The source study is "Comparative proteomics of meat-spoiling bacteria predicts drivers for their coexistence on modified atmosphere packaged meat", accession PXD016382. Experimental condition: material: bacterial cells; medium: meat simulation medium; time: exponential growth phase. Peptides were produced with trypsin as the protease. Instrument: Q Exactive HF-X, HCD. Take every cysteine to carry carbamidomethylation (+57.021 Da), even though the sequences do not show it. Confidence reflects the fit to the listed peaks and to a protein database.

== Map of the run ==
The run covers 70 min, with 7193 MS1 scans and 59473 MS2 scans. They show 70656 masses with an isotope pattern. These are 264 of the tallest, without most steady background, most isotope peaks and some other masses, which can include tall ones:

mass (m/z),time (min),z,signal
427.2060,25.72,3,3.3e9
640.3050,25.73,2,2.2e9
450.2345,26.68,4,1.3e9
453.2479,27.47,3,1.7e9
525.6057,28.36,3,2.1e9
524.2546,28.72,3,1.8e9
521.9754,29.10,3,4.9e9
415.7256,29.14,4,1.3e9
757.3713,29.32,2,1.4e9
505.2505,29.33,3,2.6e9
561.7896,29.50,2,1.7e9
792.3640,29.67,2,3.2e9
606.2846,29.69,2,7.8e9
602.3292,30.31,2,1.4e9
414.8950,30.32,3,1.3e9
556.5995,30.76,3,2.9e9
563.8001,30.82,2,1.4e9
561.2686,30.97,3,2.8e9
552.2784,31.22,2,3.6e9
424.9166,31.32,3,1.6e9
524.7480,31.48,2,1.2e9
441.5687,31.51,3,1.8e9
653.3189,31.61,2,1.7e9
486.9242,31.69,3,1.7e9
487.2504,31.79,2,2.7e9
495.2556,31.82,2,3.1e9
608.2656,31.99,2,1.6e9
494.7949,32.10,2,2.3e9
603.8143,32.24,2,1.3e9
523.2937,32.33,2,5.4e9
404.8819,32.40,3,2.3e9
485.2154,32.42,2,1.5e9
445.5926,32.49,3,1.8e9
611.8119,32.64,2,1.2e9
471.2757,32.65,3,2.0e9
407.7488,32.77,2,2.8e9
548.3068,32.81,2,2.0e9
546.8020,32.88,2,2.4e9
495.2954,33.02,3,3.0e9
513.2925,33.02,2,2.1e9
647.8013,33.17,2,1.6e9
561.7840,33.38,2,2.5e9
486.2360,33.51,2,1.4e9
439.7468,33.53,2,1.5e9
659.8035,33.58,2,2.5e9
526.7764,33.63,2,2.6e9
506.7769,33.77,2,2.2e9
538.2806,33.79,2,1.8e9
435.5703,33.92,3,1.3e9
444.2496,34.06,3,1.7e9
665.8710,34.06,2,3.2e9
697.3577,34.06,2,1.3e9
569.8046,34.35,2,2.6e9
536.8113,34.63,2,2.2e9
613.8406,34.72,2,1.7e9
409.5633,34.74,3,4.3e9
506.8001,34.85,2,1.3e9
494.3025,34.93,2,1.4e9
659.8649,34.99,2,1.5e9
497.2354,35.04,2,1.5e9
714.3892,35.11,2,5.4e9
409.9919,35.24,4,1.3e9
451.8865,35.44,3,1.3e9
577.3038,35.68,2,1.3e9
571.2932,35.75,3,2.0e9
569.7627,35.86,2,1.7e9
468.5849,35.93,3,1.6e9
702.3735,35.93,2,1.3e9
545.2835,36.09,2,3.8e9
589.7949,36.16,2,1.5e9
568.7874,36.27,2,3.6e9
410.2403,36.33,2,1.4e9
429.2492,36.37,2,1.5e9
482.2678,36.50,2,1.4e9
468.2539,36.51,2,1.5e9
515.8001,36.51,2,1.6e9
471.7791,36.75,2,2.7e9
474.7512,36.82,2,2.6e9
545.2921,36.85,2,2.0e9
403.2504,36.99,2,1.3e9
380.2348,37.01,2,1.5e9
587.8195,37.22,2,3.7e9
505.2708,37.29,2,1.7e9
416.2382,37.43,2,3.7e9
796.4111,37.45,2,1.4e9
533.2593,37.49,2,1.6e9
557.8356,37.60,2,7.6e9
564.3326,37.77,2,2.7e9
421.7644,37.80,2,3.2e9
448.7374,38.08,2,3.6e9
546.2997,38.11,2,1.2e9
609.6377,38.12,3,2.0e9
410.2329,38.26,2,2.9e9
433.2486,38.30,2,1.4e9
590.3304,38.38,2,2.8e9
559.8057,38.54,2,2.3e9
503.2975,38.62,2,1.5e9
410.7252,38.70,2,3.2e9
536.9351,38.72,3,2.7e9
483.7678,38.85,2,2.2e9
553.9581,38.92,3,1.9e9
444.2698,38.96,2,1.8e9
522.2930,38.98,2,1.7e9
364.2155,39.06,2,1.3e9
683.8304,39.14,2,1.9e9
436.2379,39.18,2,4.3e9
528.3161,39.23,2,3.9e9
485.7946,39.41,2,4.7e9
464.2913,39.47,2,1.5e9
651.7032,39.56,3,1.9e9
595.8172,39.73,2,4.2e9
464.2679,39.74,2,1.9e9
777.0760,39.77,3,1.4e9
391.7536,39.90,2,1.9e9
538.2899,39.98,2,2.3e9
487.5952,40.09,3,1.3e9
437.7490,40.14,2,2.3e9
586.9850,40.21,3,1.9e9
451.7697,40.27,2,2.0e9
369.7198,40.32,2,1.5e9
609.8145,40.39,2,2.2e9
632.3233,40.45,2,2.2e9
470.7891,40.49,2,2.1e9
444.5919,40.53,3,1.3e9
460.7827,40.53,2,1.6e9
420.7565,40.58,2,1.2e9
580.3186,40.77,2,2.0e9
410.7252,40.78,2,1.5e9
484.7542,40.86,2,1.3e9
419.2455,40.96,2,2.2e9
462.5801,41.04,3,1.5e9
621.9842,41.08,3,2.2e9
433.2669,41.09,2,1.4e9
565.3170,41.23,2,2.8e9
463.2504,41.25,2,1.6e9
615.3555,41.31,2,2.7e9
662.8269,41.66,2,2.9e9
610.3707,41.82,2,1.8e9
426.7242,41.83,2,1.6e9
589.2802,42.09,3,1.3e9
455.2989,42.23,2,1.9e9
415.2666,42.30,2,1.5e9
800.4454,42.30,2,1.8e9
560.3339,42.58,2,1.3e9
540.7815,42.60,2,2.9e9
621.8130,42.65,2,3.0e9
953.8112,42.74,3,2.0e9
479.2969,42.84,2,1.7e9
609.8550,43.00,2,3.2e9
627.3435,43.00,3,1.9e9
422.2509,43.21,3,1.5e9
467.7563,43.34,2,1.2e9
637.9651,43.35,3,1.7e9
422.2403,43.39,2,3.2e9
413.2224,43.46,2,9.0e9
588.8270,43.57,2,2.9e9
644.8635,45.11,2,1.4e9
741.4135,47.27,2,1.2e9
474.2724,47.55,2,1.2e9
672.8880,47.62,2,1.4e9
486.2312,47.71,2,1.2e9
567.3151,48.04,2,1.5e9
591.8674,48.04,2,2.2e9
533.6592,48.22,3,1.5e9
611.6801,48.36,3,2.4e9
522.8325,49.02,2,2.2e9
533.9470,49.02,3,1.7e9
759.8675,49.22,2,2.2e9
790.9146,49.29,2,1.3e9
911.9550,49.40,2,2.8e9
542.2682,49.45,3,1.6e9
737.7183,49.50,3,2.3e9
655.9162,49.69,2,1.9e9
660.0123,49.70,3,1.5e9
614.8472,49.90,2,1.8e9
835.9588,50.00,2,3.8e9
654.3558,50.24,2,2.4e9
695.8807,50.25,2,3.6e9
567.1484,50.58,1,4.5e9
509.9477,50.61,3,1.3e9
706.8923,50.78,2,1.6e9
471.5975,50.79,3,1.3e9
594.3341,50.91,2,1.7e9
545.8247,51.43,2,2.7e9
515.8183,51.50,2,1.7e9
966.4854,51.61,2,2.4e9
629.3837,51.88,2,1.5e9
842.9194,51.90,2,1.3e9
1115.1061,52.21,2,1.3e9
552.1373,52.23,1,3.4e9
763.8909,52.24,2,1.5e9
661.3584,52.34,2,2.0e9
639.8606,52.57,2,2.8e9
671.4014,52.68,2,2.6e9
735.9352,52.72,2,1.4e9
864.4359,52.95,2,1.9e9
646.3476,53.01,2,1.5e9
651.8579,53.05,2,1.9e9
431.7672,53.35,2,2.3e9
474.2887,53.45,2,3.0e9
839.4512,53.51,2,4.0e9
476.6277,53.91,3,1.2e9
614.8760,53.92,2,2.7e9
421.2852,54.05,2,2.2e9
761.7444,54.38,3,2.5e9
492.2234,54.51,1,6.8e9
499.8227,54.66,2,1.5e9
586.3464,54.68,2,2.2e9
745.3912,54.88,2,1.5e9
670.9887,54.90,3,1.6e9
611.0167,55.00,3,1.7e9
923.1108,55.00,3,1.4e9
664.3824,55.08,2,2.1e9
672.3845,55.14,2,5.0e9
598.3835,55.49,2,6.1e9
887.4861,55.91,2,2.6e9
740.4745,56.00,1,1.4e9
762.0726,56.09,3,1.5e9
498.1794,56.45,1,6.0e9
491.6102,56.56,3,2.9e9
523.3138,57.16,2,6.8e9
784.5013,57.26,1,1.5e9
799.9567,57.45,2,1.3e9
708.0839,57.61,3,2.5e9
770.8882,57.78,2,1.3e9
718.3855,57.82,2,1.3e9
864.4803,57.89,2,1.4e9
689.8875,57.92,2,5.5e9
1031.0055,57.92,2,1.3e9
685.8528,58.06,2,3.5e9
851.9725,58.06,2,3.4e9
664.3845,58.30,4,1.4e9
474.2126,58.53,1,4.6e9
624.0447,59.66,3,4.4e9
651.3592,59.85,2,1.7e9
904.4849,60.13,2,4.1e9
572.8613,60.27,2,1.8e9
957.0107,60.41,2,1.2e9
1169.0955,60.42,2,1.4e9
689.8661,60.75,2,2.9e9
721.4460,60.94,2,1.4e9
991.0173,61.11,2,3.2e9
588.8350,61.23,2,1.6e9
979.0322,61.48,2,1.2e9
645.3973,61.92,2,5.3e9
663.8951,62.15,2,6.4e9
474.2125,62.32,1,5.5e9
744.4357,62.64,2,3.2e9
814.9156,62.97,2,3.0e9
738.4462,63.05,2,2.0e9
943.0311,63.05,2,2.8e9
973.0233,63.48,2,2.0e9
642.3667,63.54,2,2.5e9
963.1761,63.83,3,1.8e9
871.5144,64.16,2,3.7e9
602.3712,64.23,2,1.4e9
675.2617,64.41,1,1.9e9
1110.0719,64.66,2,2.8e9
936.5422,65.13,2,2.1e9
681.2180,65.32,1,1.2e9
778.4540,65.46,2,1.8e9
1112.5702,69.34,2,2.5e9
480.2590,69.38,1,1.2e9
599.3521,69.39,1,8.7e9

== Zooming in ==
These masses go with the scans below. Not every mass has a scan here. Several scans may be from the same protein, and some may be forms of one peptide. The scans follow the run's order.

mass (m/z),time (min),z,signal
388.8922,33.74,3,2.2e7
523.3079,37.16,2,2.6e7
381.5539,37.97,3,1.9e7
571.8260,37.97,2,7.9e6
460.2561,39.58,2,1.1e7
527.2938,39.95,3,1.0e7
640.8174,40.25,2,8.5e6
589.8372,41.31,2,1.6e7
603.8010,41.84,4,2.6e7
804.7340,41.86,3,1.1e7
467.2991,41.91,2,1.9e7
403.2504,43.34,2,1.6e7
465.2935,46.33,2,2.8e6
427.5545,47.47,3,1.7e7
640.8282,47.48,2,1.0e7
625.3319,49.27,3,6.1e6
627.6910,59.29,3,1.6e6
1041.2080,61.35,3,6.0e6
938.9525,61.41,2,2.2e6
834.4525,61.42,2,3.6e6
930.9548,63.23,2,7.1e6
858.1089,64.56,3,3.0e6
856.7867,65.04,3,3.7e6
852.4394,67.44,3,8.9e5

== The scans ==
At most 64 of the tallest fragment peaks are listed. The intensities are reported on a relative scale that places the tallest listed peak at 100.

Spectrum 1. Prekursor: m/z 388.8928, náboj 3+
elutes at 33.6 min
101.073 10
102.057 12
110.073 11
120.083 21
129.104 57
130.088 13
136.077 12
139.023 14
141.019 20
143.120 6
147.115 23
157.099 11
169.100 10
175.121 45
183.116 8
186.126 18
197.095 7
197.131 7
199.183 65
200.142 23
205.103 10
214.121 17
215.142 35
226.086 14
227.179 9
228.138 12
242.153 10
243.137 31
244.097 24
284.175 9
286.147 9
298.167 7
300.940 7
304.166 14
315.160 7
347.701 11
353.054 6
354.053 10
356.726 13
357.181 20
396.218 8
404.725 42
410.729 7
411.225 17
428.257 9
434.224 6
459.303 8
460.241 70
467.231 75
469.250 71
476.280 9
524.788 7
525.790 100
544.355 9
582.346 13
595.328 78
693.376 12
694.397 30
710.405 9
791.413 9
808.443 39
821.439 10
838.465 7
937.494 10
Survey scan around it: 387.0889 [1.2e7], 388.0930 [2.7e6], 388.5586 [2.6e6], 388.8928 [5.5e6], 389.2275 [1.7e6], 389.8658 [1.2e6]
Fragment assignments: 147.115 y1, 284.175 y2, 582.346 y5, 710.405 y6, 838.465 y7, 476.280 y8++, 214.121 b2, 129.104 y1-H2O, 130.088 y1-NH3, 693.376 y6-NH3, 821.439 y7-NH3, 411.225 y7-NH3++, 524.788 y9-NH3++, 197.095 b2-NH3, 186.126 a2, 101.073 imm Q, 110.073 imm H
Proposed sequence: VNLQQLGQHK, probability 99%
Apparently also in the isolation window: LLENVKYER, 3+, precursor 388.55. Ions: 175.121 y1, 227.179 b2, 304.166 y2, 467.231 y3, 595.328 y4, 694.397 y5, 808.443 y6

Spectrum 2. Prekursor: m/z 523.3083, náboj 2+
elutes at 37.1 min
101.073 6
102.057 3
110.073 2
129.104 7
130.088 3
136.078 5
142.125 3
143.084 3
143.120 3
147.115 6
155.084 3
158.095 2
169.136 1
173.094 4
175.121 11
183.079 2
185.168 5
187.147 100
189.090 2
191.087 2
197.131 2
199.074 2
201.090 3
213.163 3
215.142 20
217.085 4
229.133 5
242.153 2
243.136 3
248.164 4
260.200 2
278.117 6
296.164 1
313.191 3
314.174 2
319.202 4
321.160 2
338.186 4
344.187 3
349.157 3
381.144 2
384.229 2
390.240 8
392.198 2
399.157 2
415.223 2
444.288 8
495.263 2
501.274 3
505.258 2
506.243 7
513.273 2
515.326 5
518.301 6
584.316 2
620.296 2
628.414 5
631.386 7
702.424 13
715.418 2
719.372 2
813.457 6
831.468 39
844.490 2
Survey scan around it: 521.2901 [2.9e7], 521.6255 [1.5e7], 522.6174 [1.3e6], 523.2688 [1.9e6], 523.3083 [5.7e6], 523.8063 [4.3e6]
Fragment assignments: 147.115 y1, 248.164 y2, 319.202 y3, 390.240 y4, 518.301 y5, 631.386 y6, 702.424 y7, 831.468 y8, 215.142 b2, 344.187 b3, 415.223 b4, 129.104 y1-H2O, 130.088 y1-NH3, 501.274 y5-NH3, 813.457 y8-H2O, 197.131 b2-H2O, 187.147 a2, 143.084 internal AA, 155.084 internal AT-H2O, 173.094 internal AT, 242.153 internal LQ, 243.136 internal IE, 296.164 internal IEA-H2O, 313.191 internal ALQ, 314.174 internal IEA, 384.229 internal ALQA, 101.073 imm Q, 102.057 imm E
Proposed sequence: TIEALQAATK, probability 90%
Apparently also in the isolation window: EASELAPSLK, 2+, precursor 522.79. Ions: 201.090 b2, 260.200 y2, 444.288 y4, 515.326 y5, 628.414 y6, 844.490 y8

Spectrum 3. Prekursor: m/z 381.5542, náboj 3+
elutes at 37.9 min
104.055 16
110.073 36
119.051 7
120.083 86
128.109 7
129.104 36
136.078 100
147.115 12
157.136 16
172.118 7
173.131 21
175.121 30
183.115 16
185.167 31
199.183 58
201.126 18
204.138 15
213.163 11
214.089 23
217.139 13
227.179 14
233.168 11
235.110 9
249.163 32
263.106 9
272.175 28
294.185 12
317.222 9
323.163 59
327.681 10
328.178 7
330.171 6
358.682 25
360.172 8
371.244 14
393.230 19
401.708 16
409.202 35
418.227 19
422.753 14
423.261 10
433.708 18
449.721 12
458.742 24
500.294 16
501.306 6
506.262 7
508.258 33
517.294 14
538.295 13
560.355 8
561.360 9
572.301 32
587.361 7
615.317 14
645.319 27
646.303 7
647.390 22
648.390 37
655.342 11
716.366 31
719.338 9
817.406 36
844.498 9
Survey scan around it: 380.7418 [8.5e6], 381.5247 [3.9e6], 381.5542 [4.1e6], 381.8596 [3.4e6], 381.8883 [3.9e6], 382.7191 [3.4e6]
Fragment assignments: 175.121 y1, 393.230 y3, 508.258 y4, 645.319 y5, 323.163 y5++, 358.682 y6++, 817.406 y7, 409.202 y7++, 458.742 y8++, 227.179 b2, 199.183 a2, 110.073 imm H, 120.083 imm F
Proposed sequence: ILVTAHDAFR, probability 99%

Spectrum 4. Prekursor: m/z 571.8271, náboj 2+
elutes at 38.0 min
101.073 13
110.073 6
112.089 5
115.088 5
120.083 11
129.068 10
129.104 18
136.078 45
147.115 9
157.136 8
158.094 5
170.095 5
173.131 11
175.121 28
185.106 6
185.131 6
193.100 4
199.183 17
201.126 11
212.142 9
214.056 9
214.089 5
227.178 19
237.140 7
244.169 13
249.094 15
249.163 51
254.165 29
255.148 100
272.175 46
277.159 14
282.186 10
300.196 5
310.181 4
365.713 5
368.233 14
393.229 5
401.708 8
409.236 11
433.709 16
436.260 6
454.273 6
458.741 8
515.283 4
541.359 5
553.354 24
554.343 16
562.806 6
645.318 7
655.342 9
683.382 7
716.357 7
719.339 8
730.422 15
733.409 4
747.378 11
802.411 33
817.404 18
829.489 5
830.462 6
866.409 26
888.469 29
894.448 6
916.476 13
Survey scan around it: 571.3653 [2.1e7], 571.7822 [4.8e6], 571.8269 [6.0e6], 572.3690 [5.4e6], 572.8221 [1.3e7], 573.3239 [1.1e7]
Same neutral mass as scan 3, in a different charge state and at about the same time. Shared peaks include that scan's b2, y1, y3, y5, y7 and y8++.
Fragment assignments: 175.121 y1, 393.229 y3, 645.318 y5, 716.357 y6, 817.404 y7, 916.476 y8, 458.741 y8++, 515.283 y9++, 227.178 b2, 158.094 y1-NH3, 199.183 a2, 110.073 imm H, 112.089 imm R-NH3, 120.083 imm F
Proposed sequence: ILVTAHDAFR, probability 99%

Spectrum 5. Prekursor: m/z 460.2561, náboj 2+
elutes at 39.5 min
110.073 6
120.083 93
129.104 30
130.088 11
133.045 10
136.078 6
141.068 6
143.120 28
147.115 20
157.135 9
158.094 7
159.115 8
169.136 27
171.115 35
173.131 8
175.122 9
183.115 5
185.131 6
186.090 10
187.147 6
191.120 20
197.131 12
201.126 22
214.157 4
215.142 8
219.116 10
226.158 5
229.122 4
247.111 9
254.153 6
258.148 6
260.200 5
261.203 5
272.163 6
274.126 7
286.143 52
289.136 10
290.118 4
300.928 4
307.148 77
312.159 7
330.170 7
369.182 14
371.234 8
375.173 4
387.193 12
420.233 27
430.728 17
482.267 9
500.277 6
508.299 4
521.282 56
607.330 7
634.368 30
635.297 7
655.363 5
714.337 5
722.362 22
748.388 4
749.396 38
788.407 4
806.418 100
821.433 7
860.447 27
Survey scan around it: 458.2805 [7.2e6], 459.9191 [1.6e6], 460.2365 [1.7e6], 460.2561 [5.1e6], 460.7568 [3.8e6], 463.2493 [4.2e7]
Fragment assignments: 147.115 y1, 307.148 y2, 420.233 y3, 521.282 y4, 634.368 y5, 749.396 y6, 806.418 y7, 171.115 b2, 286.143 b3, 500.277 b5, 129.104 y1-H2O, 130.088 y1-NH3, 289.136 y2-H2O, 290.118 y2-NH3, 788.407 y7-H2O, 482.267 b5-H2O, 143.120 a2, 258.148 a3, 187.147 internal IT-CO, 197.131 internal IT-H2O, 201.126 internal DI-CO, 215.142 internal IT, 229.122 internal DI, 274.126 internal LC, 312.159 internal DIT-H2O, 330.170 internal DIT, 375.173 internal TLC, 387.193 internal GDIT, 133.045 imm C(cam)
Proposed sequence: LGDITLCK, probability 99%

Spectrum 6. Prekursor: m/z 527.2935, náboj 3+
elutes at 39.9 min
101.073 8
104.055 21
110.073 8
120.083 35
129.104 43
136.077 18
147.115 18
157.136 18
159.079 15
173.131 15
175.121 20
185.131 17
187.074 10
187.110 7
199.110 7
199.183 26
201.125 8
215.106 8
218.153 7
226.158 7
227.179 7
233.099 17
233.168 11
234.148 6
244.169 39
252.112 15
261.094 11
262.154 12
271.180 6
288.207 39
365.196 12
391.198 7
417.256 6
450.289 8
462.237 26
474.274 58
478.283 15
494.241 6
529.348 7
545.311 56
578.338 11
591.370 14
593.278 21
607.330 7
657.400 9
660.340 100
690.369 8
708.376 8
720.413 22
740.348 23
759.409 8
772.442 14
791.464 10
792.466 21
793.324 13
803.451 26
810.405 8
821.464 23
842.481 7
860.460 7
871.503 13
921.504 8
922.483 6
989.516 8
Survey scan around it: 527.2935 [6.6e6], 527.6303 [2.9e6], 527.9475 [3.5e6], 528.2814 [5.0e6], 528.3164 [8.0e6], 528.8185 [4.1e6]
Fragment assignments: 175.121 y1, 288.207 y2, 417.256 y3, 474.274 y4, 545.311 y5, 660.340 y6, 759.409 y7, 860.460 y8, 227.179 b2, 478.283 b4, 591.370 b5, 720.413 b6, 821.464 b7, 271.180 y2-NH3, 803.451 b7-H2O, 199.183 a2, 450.289 a4, 159.079 internal DA-CO, 173.131 internal TV-CO, 187.074 internal DA, 187.110 internal VD-CO, 201.125 internal TV, 215.106 internal VD, 252.112 internal NH, 365.196 internal INH, 494.241 internal NHLE, 110.073 imm H
Proposed sequence: IINHLETVDAGEIR, probability 99%

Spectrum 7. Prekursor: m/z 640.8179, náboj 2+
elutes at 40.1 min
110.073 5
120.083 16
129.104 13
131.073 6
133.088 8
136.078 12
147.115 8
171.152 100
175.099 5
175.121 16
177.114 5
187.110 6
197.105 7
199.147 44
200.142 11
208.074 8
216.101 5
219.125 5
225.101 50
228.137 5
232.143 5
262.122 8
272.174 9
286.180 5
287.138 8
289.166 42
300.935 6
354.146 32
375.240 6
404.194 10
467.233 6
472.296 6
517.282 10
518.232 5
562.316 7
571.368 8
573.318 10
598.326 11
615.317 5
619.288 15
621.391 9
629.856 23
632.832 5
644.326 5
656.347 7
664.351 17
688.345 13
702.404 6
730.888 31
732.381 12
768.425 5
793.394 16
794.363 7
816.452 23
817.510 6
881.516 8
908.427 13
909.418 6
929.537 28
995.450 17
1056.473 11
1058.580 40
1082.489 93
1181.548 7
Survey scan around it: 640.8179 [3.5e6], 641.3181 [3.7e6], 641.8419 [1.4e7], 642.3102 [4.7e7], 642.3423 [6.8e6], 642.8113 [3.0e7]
Fragment assignments: 175.121 y1, 289.166 y2, 404.194 y3, 517.282 y4, 664.351 y5, 793.394 y6, 908.427 y7, 995.450 y8, 1082.489 y9, 1181.548 y10, 199.147 b2, 286.180 b3, 171.152 a2, 187.110 internal VS, 120.083 imm F
Proposed sequence: VVSSDEFLDNR, probability 99%

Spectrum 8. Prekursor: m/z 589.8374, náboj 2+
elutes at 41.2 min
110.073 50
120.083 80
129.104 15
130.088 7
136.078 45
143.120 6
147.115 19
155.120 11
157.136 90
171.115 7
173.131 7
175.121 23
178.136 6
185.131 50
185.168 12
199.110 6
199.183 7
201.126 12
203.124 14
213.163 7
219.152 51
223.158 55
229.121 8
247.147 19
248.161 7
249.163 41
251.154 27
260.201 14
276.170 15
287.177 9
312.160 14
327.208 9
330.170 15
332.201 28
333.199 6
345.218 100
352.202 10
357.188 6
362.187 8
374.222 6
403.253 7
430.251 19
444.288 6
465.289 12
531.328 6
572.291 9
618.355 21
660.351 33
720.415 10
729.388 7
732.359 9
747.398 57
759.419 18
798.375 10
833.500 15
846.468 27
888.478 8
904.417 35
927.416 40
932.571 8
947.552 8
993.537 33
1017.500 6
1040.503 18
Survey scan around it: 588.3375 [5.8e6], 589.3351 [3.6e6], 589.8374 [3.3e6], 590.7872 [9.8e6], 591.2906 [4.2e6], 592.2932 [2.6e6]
Fragment assignments: 147.115 y1, 248.161 y2, 345.218 y3, 444.288 y4, 618.355 y6, 747.398 y7, 846.468 y8, 993.537 y9, 185.131 b2, 332.201 b3, 129.104 y1-H2O, 130.088 y1-NH3, 327.208 y3-H2O, 729.388 y7-H2O, 157.136 a2, 171.115 internal PT-CO, 199.110 internal PT, 201.126 internal VE-CO, 219.152 internal FV-CO, 229.121 internal VE, 247.147 internal FV, 120.083 imm F
Proposed sequence: AIFVESSVPTK as its M+1 isotope, probability 99%

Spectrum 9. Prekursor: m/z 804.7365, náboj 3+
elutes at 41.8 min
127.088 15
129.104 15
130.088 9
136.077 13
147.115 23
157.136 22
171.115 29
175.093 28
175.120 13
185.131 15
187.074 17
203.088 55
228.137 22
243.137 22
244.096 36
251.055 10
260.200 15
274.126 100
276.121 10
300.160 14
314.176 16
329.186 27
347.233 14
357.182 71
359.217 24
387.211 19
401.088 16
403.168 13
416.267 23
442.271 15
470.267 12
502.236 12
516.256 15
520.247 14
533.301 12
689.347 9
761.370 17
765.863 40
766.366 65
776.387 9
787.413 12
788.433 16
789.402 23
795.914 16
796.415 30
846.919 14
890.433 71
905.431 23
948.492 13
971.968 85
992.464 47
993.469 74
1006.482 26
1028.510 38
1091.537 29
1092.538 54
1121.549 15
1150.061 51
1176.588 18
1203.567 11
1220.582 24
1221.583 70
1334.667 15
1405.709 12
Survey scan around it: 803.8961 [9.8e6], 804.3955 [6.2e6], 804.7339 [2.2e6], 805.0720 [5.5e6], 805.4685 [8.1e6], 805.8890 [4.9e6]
Fragment assignments: 147.115 y1, 260.200 y2, 948.492 y8, 689.347 y12++, 789.402 y14++, 846.919 y15++, 890.433 y16++, 971.968 y17++, 1028.510 y18++, 1121.549 y20++, 1150.061 y21++, 171.115 b2, 228.137 b3, 357.182 b4, 470.267 b5, 1092.538 b11, 129.104 y1-H2O, 130.088 y1-NH3, 329.186 a4, 442.271 a5, 244.096 internal GGE, 300.160 internal GEL, 136.077 imm Y
Proposed sequence: IGGELYSDSLGDEKHDTATYIK, probability 99%
Apparently also in the isolation window: AMAIEVSDEQGESLK, 2+, precursor 803.90. Ions: 203.088 b2, 274.126 b3, 347.233 y3, 387.211 b4, 516.256 b5, 533.301 y5, 905.431 y8, 992.464 y9, 1091.537 y10, 1220.582 y11

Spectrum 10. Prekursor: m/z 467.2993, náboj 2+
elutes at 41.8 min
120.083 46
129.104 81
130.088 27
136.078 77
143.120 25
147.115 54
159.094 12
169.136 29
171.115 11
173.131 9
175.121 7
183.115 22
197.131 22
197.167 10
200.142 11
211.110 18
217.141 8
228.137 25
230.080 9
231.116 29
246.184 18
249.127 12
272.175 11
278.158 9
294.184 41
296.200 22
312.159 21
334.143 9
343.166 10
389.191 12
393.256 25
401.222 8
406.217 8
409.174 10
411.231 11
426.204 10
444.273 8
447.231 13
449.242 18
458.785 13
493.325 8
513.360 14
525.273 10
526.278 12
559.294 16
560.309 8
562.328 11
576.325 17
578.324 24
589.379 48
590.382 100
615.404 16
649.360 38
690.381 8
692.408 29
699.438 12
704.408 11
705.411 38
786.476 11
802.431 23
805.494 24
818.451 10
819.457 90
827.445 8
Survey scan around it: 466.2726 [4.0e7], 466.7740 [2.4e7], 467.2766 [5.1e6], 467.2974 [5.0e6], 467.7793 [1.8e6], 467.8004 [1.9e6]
Fragment assignments: 147.115 y1, 246.184 y2, 692.408 y6, 805.494 y7, 130.088 y1-NH3, 296.200 b3-NH3, 411.231 b4-NH3, 458.785 precursor-NH3++, 120.083 imm F
Proposed sequence: KLADFIVK, probability 98%

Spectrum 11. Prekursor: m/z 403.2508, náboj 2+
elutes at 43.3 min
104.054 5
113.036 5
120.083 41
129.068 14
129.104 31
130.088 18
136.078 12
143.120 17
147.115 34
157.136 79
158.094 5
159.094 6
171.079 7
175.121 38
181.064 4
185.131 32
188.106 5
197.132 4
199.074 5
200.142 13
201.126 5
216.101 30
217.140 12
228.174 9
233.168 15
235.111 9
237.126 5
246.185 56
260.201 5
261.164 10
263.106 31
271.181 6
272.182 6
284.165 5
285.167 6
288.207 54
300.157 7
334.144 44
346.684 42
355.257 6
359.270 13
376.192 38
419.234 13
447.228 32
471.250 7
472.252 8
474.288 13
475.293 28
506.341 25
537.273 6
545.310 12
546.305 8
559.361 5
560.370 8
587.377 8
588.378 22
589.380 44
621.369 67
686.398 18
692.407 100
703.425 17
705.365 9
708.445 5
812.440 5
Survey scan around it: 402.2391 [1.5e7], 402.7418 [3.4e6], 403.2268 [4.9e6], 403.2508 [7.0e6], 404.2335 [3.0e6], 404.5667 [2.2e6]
Compared with scan 10, this peptide measures about 128.10 Da lighter. The peaks in common include that scan's y1, y2 and y6.
Fragment assignments: 147.115 y1, 246.185 y2, 359.270 y3, 506.341 y4, 621.369 y5, 692.407 y6, 185.131 b2, 300.157 b3, 447.228 b4, 129.104 y1-H2O, 130.088 y1-NH3, 228.174 y2-H2O, 157.136 a2, 419.234 a4, 233.168 internal FI-CO, 235.111 internal DF-CO, 261.164 internal FI, 263.106 internal DF, 334.144 internal ADF, 376.192 internal DFI, 120.083 imm F
Proposed sequence: LADFIVK, probability 99%

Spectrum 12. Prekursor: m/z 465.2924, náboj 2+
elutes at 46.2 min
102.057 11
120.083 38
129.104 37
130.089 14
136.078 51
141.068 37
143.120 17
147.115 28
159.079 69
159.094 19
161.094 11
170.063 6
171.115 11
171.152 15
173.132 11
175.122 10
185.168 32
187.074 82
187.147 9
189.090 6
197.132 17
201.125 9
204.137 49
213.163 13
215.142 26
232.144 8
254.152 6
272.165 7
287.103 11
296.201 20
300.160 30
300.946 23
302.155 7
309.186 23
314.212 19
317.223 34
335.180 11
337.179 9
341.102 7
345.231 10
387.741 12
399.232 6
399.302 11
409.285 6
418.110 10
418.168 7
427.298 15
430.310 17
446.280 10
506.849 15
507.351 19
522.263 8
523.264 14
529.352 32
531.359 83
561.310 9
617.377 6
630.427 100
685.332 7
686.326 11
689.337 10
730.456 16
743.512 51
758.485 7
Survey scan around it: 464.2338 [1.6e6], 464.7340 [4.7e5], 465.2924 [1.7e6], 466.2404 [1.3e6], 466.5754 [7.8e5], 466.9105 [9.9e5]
Fragment assignments: 147.115 y1, 204.137 y2, 317.223 y3, 430.310 y4, 531.359 y5, 630.427 y6, 743.512 y7, 187.074 b2, 300.160 b3, 399.232 b4, 129.104 y1-H2O, 130.089 y1-NH3, 159.079 a2, 272.165 a3, 143.120 internal IG-CO, 171.115 internal IG, 173.132 internal VT-CO, 185.168 internal IV-CO, 187.147 internal TL-CO, 197.132 internal TL-H2O, 201.125 internal VT, 213.163 internal IV, 215.142 internal TL, 296.201 internal IVT-H2O, 314.212 internal IVT, 427.298 internal IVTL, 102.057 imm E
Proposed sequence: GEIVTLIGK, probability 99%
Apparently also in the isolation window: KMNLSDFDTLGR, 3+, precursor 466.24. Ions: 175.122 y1, 232.144 y2, 345.231 y3, 446.280 y4, 561.310 y5, 689.337 b6

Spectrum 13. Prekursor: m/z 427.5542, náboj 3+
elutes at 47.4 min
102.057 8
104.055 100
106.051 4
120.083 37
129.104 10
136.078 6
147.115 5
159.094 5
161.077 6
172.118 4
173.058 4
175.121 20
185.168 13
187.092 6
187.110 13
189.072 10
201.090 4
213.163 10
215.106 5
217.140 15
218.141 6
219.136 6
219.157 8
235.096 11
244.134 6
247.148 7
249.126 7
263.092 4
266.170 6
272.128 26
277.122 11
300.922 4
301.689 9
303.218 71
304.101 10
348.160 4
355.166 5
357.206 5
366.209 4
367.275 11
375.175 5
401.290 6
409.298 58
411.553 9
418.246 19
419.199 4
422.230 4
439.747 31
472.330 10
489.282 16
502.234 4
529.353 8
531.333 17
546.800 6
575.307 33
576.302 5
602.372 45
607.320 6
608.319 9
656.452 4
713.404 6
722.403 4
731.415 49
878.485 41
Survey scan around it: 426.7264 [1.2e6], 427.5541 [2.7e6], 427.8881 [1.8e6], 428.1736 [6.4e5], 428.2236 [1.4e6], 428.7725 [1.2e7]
Fragment assignments: 175.121 y1, 303.218 y2, 418.246 y3, 531.333 y4, 266.170 y4++, 602.372 y5, 301.689 y5++, 731.415 y6, 366.209 y6++, 878.485 y7, 439.747 y7++, 489.282 y8++, 546.800 y9++, 575.307 y10++, 189.072 b2, 304.101 b3, 713.404 y6-H2O, 357.206 y6-H2O++, 161.077 a2, 173.058 internal GD, 187.110 internal DV-CO, 201.090 internal EA, 215.106 internal DV, 244.134 internal DK, 247.148 internal VF, 249.126 internal FE-CO, 272.128 internal GDV, 277.122 internal FE, 348.160 internal FEA, 419.199 internal GDVF, 102.057 imm E, 104.055 imm M, 120.083 imm F
Proposed sequence: MGDVFEALDKR, probability 99%

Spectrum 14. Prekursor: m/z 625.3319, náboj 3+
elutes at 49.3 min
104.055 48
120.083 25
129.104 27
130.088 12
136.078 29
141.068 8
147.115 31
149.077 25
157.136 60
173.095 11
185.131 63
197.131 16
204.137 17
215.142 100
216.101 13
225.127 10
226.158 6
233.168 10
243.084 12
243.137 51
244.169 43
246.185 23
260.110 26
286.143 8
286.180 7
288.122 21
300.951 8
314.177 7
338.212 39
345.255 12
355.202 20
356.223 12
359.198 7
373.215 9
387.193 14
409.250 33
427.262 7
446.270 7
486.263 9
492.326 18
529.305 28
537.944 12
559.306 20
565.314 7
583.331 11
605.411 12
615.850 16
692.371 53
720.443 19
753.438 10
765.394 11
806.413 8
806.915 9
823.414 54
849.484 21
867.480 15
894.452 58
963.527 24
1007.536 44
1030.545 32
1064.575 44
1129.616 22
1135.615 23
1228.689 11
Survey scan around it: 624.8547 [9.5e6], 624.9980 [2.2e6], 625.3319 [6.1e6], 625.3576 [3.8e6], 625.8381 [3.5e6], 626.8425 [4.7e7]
Fragment assignments: 147.115 y1, 204.137 y2, 446.270 y4, 583.331 y5, 753.438 y7, 867.480 y8, 1030.545 y9, 1129.616 y10, 565.314 y10++, 1228.689 y11, 260.110 b2, 129.104 y1-H2O, 130.088 y1-NH3, 243.084 b2-NH3, 104.055 imm M, 136.078 imm Y
Proposed sequence: MQTADVVVYNGLHLEGK, probability 99%

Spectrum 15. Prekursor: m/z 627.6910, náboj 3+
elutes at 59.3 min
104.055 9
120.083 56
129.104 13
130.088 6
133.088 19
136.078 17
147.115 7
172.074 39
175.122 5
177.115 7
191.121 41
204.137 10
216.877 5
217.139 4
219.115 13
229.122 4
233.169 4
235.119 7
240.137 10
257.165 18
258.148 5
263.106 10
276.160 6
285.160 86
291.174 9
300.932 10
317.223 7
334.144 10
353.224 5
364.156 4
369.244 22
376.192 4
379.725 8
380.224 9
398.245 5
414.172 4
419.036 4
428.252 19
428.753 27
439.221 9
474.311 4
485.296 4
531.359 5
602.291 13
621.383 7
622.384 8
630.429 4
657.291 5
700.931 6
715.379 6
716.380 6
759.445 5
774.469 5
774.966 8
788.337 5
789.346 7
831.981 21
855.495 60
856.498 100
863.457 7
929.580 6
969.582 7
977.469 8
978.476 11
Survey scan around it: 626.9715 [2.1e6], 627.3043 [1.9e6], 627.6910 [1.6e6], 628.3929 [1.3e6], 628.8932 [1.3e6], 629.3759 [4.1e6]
Against scan 12, this peptide measures about 951.48 Da heavier. Recurring here: that scan's y1, y2, y3, y5 and y6.
Fragment assignments: 147.115 y1, 204.137 y2, 317.223 y3, 531.359 y5, 630.429 y6, 929.580 y9, 700.931 y13++, 774.469 y14++, 831.981 y15++, 219.115 b2, 334.144 b3, 129.104 y1-H2O, 130.088 y1-NH3, 191.121 a2, 364.156 internal DFT, 120.083 imm F, 774.966 y14++ isotope
Proposed sequence: AFDFTLEKGEIVTLIGK, probability 99%
Apparently also in the isolation window: DKSYYMLDFLYYEK, 3+, precursor 626.64. Ions: 276.160 y2, 439.221 y3, 602.291 y4, 715.379 y5, 788.337 b6, 977.469 y7

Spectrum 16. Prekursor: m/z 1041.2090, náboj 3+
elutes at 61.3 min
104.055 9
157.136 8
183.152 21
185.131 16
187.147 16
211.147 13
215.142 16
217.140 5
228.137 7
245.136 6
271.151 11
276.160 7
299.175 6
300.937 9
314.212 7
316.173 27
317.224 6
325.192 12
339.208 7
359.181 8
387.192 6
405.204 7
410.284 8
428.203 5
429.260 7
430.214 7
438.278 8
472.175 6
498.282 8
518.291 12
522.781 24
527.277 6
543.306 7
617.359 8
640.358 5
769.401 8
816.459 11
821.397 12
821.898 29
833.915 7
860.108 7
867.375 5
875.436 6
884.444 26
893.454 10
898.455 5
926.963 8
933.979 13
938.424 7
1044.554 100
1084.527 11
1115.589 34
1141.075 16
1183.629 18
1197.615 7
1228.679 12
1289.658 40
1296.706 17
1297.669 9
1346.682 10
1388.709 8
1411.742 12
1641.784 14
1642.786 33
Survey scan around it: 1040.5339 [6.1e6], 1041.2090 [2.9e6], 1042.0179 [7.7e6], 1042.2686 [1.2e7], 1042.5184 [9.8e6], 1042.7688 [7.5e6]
Fragment assignments: 317.224 y3, 1084.527 y19++, 1141.075 y20++, 1197.615 y21++, 1289.658 y23++, 1346.682 y24++, 185.131 b2, 316.173 b3, 429.260 b4, 543.306 b5, 640.358 b6, 157.136 a2, 314.212 internal SIL, 325.192 internal LNP, 359.181 internal MLN, 387.192 internal SALD, 104.055 imm M
Proposed sequence: ALMLNPSILCFDEPTSALDRESTIEIGK as its M+1 isotope, probability 90%

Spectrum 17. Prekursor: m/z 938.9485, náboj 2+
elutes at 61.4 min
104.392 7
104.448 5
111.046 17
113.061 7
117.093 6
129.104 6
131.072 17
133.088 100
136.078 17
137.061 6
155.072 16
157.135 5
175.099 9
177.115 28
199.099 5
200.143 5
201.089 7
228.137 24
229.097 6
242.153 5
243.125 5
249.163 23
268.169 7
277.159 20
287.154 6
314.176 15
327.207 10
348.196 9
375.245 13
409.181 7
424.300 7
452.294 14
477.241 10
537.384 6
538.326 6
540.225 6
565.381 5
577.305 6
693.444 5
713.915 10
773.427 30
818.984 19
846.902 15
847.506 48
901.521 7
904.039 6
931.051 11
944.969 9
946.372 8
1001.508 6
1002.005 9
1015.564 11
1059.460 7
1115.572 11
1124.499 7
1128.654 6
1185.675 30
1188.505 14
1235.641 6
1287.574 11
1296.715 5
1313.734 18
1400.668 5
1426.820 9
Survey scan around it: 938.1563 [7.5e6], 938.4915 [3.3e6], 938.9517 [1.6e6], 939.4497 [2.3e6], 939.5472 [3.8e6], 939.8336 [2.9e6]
Fragment assignments: 409.181 y3, 540.225 y4, 946.372 y7, 1059.460 y8, 1188.505 y9, 1287.574 y10, 1400.668 y11, 277.159 b2, 348.196 b3, 477.241 b4, 129.104 y1-H2O, 249.163 a2, 136.078 imm Y
Proposed sequence: YLAELVELDQYMM[Oxidation]DK, probability 95%

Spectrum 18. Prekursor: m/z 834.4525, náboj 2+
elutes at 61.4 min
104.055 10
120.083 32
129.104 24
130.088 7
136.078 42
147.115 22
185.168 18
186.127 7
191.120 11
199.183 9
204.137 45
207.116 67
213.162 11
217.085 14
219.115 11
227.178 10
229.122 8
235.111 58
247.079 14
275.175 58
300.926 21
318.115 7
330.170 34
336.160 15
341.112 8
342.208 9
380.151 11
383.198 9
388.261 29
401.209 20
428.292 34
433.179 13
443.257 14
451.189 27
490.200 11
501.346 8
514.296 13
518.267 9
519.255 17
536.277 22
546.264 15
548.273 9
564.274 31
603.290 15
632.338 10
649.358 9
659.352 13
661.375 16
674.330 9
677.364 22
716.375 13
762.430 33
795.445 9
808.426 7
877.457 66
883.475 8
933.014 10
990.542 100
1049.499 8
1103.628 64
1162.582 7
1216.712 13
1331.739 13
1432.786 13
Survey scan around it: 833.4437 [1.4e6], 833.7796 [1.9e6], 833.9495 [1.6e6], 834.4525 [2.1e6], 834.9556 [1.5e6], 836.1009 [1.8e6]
Fragment assignments: 147.115 y1, 204.137 y2, 275.175 y3, 388.261 y4, 501.346 y5, 661.375 y6, 762.430 y7, 877.457 y8, 990.542 y9, 1103.628 y10, 1216.712 y11, 1331.739 y12, 1432.786 y13, 235.111 b2, 336.160 b3, 451.189 b4, 564.274 b5, 677.364 b6, 129.104 y1-H2O, 130.088 y1-NH3, 186.127 y2-H2O, 433.179 b4-H2O, 546.264 b5-H2O, 659.352 b6-H2O, 207.116 a2, 536.277 a5, 199.183 internal LL-CO, 217.085 internal TD, 227.178 internal LL, 229.122 internal DL, 330.170 internal TDL, 342.208 internal DLL, 380.151 internal YTD, 443.257 internal TDLL, 490.200 internal LDTC, 136.078 imm Y
Proposed sequence: AYTDLLLDTCLLAGK as its M+1 isotope, probability 99%

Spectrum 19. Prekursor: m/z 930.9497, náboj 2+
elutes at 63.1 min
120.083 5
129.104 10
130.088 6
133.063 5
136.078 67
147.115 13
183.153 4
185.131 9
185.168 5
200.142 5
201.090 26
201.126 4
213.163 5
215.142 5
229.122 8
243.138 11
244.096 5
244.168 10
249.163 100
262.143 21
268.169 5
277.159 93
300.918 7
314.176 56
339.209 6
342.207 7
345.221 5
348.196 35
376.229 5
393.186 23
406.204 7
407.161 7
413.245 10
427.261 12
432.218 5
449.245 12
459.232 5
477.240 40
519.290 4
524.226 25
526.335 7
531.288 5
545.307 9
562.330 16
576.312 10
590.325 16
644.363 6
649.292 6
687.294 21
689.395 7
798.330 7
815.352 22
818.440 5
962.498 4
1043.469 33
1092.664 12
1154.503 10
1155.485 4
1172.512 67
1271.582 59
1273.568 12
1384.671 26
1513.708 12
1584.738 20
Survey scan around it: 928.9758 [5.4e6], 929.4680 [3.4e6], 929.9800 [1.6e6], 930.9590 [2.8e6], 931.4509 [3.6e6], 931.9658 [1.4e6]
Compared with scan 17, this peptide measures about 16.00 Da lighter. The peaks in common include that scan's b2, b3 and b4. Moved by the same mass: that scan's y3 to 393.186, y4 to 524.226, y8 to 1043.469, y9 to 1172.512, y10 to 1271.582.
Fragment assignments: 147.115 y1, 262.143 y2, 393.186 y3, 524.226 y4, 687.294 y5, 815.352 y6, 1043.469 y8, 1172.512 y9, 1271.582 y10, 1384.671 y11, 1513.708 y12, 1584.738 y13, 277.159 b2, 348.196 b3, 477.240 b4, 590.325 b5, 689.395 b6, 818.440 b7, 129.104 y1-H2O, 130.088 y1-NH3, 798.330 y6-NH3, 1154.503 y9-H2O, 1155.485 y9-NH3, 459.232 b4-H2O, 249.163 a2, 449.245 a4, 562.330 a5, 185.131 internal LA, 185.168 internal LV-CO, 201.090 internal AE, 201.126 internal VE-CO, 213.163 internal LV, 215.142 internal EL-CO, 229.122 internal VE, 243.138 internal EL, 244.096 internal DQ, 314.176 internal LAE, 342.207 internal ELV, 407.161 internal DQY, 413.245 internal AELV, 427.261 internal LAEL, 136.078 imm Y
Proposed sequence: YLAELVELDQYMMDK, probability 90%

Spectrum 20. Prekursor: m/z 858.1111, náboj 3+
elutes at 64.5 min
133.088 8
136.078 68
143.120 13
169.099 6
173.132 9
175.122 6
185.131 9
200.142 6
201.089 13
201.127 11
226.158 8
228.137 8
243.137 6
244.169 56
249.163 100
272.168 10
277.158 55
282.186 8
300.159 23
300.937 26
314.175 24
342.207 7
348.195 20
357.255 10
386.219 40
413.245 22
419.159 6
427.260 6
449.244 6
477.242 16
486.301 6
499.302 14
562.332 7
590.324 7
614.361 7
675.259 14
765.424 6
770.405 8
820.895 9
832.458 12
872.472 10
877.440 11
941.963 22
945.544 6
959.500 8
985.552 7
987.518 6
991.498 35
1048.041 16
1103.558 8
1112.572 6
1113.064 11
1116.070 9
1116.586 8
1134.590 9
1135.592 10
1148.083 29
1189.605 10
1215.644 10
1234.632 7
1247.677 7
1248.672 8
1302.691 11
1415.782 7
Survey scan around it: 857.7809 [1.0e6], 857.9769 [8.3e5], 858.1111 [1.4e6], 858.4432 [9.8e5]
Fragment assignments: 244.169 y2, 357.255 y3, 486.301 y4, 614.361 y5, 1234.632 y10, 820.895 y13++, 877.440 y14++, 941.963 y15++, 991.498 y16++, 1048.041 y17++, 1112.572 y18++, 1148.083 y19++, 277.158 b2, 348.195 b3, 477.242 b4, 590.324 b5, 226.158 y2-H2O, 959.500 y16-CH4SO++, 1103.558 y18-H2O++, 249.163 a2, 449.244 a4, 562.332 a5, 185.131 internal LA, 200.142 internal VQ-CO, 201.089 internal AE, 228.137 internal VQ, 243.137 internal EL, 314.175 internal LAE, 342.207 internal ELV, 413.245 internal AELV, 427.260 internal LAEL, 136.078 imm Y, 1113.064 y18++ isotope
Proposed sequence: YLAELVELDQYMM[Oxidation]DKVQELPK as its M+1 isotope, probability 50%; or YLAELVELDQYM[Oxidation]MDKVQELPK as its M+1 isotope, probability 45%
The peaks do not settle the modification site.

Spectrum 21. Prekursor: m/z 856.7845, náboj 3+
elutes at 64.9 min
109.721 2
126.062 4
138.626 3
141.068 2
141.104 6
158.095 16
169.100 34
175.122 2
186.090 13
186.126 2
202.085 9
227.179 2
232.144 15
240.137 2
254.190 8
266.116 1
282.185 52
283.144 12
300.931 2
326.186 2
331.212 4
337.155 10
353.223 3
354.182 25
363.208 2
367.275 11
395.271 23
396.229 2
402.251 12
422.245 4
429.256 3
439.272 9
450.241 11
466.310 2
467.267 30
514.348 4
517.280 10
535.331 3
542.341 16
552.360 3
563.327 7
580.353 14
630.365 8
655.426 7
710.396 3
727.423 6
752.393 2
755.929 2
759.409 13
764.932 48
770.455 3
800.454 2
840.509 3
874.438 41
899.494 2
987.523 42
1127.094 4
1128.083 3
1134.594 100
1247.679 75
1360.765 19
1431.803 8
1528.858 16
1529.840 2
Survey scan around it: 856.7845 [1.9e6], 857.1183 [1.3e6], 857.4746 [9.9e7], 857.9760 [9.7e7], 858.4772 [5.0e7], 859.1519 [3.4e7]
Fragment assignments: 752.393 y6, 1127.094 y19++, 202.085 b2
Proposed sequence: SNLPSYQEEGKLWGLLYEELAK as its M+1 isotope, probability 25%

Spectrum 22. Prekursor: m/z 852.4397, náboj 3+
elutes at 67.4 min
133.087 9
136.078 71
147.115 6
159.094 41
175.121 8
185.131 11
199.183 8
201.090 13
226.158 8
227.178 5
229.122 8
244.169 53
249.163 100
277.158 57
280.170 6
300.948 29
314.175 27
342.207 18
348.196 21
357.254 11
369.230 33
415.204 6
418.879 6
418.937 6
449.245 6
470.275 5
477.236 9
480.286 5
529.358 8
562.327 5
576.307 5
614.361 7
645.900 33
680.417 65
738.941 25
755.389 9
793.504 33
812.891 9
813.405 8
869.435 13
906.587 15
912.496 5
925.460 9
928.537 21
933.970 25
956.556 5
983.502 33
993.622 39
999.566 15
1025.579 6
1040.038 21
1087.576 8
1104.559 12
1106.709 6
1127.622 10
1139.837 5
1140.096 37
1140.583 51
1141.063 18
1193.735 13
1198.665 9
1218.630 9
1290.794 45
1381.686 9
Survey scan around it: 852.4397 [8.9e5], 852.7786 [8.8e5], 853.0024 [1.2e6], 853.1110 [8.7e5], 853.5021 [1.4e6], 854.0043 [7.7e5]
Compared with scan 19, this peptide measures about 694.41 Da heavier. Recurring here: that scan's b2, b3, b4 and y1. Moved by the same mass: scan 19's y2 to 956.556 (y8 here), y3 to 1087.576 (y9 here), y4 to 1218.630 (y10 here), y5 to 1381.686 (y11 here).
Fragment assignments: 147.115 y1, 244.169 y2, 357.254 y3, 614.361 y5, 956.556 y8, 1087.576 y9, 1218.630 y10, 1381.686 y11, 755.389 y12++, 812.891 y13++, 869.435 y14++, 933.970 y15++, 983.502 y16++, 1040.038 y17++, 1104.559 y18++, 1140.096 y19++, 277.158 b2, 348.196 b3, 477.236 b4, 226.158 y2-H2O, 470.275 y8-NH3++, 925.460 y15-NH3++, 249.163 a2, 449.245 a4, 314.175 internal LAE, 342.207 internal ELV, 136.078 imm Y
Proposed sequence: YLAELVELDQYMMDKVQELPK, probability 99%
Apparently also in the isolation window: LDWPSLSILPLTPPR, 2+, precursor 853.01. Ions: 175.121 y1, 229.122 b2, 369.230 y3, 415.204 b3, 680.417 y6, 793.504 y7, 906.587 y8, 912.496 b8, 993.622 y9, 1025.579 b9, 1106.709 y10, 1193.735 y11, 1290.794 y12

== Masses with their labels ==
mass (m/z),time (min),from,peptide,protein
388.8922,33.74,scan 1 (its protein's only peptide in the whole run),VNLQQLGQHK,HTH merR-type domain-containing protein (A0A2R7ZV68) (rests on one peptide)
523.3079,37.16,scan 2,TIEALQAATK,Manganese transporter (A0A7Z8G3J0)
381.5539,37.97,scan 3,ILVTAHDAFR,Manganese transporter (A0A7Z8G3J0)
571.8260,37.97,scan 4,ILVTAHDAFR,Manganese transporter (A0A7Z8G3J0)
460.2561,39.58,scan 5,LGDITLCK,Polar amino acid ABC transporter ATP-binding protein (A0A7Z8G424)
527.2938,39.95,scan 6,IINHLETVDAGEIR,Polar amino acid ABC transporter ATP-binding protein (A0A7Z8G424)
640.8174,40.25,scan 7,VVSSDEFLDNR,Polar amino acid ABC transporter ATP-binding protein (A0A7Z8G424)
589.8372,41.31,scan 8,AIFVESSVPTK as its M+1 isotope,Manganese transporter (A0A7Z8G3J0)
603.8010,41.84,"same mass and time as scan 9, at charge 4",IGGELYSDSLGDEKHDTATYIK,Manganese transporter (A0A7Z8G3J0)
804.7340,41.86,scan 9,IGGELYSDSLGDEKHDTATYIK,Manganese transporter (A0A7Z8G3J0)
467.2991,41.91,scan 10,KLADFIVK,Manganese transporter (A0A7Z8G3J0)
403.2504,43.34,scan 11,LADFIVK,Manganese transporter (A0A7Z8G3J0)
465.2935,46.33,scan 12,GEIVTLIGK,Polar amino acid ABC transporter ATP-binding protein (A0A7Z8G424)
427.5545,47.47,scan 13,MGDVFEALDKR,Manganese transporter (A0A7Z8G3J0)
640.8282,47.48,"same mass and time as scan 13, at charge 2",MGDVFEALDKR,Manganese transporter (A0A7Z8G3J0)
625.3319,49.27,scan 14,MQTADVVVYNGLHLEGK,Manganese transporter (A0A7Z8G3J0)
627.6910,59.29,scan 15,AFDFTLEKGEIVTLIGK,Polar amino acid ABC transporter ATP-binding protein (A0A7Z8G424)
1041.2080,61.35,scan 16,ALMLNPSILCFDEPTSALDRESTIEIGK as its M+1 isotope,Polar amino acid ABC transporter ATP-binding protein (A0A7Z8G424)
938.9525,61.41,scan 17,YLAELVELDQYMM[Oxidation]DK,Manganese transporter (A0A7Z8G3J0)
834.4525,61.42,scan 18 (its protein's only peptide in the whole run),AYTDLLLDTCLLAGK as its M+1 isotope,Threonine/serine exporter (A0A2R8A3T7) (rests on one peptide)
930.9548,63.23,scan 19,YLAELVELDQYMMDK,Manganese transporter (A0A7Z8G3J0)
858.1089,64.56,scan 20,YLAELVELDQYMM[Oxidation]DKVQELPK as its M+1 isotope (site uncertain),Manganese transporter (A0A7Z8G3J0)
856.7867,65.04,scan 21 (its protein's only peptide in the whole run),SNLPSYQEEGKLWGLLYEELAK as its M+1 isotope (only a guess),"HTH merR-type domain-containing protein (A0A2R7ZV68), if the peptide is right (rests on one peptide)"
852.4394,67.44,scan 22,YLAELVELDQYMMDKVQELPK,Manganese transporter (A0A7Z8G3J0)

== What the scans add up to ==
- Scans 2, 3, 4, 8, 9, 10, 11, 13, 14, 17, 19, 20 and 22: 10 peptides of Manganese transporter (CKN69_12370, A0A7Z8G3J0). These scans cover residues 78-105, 171-191, 195-204, 233-240, 245-265 and 273-294 of its 308 residues.
- Scans 5, 6, 7, 12, 15 and 16: 6 peptides of Polar amino acid ABC transporter ATP-binding protein (CKN69_11550, A0A7Z8G424). These scans cover residues 20-36, 47-68, 161-188 and 217-227 of its 232 residues.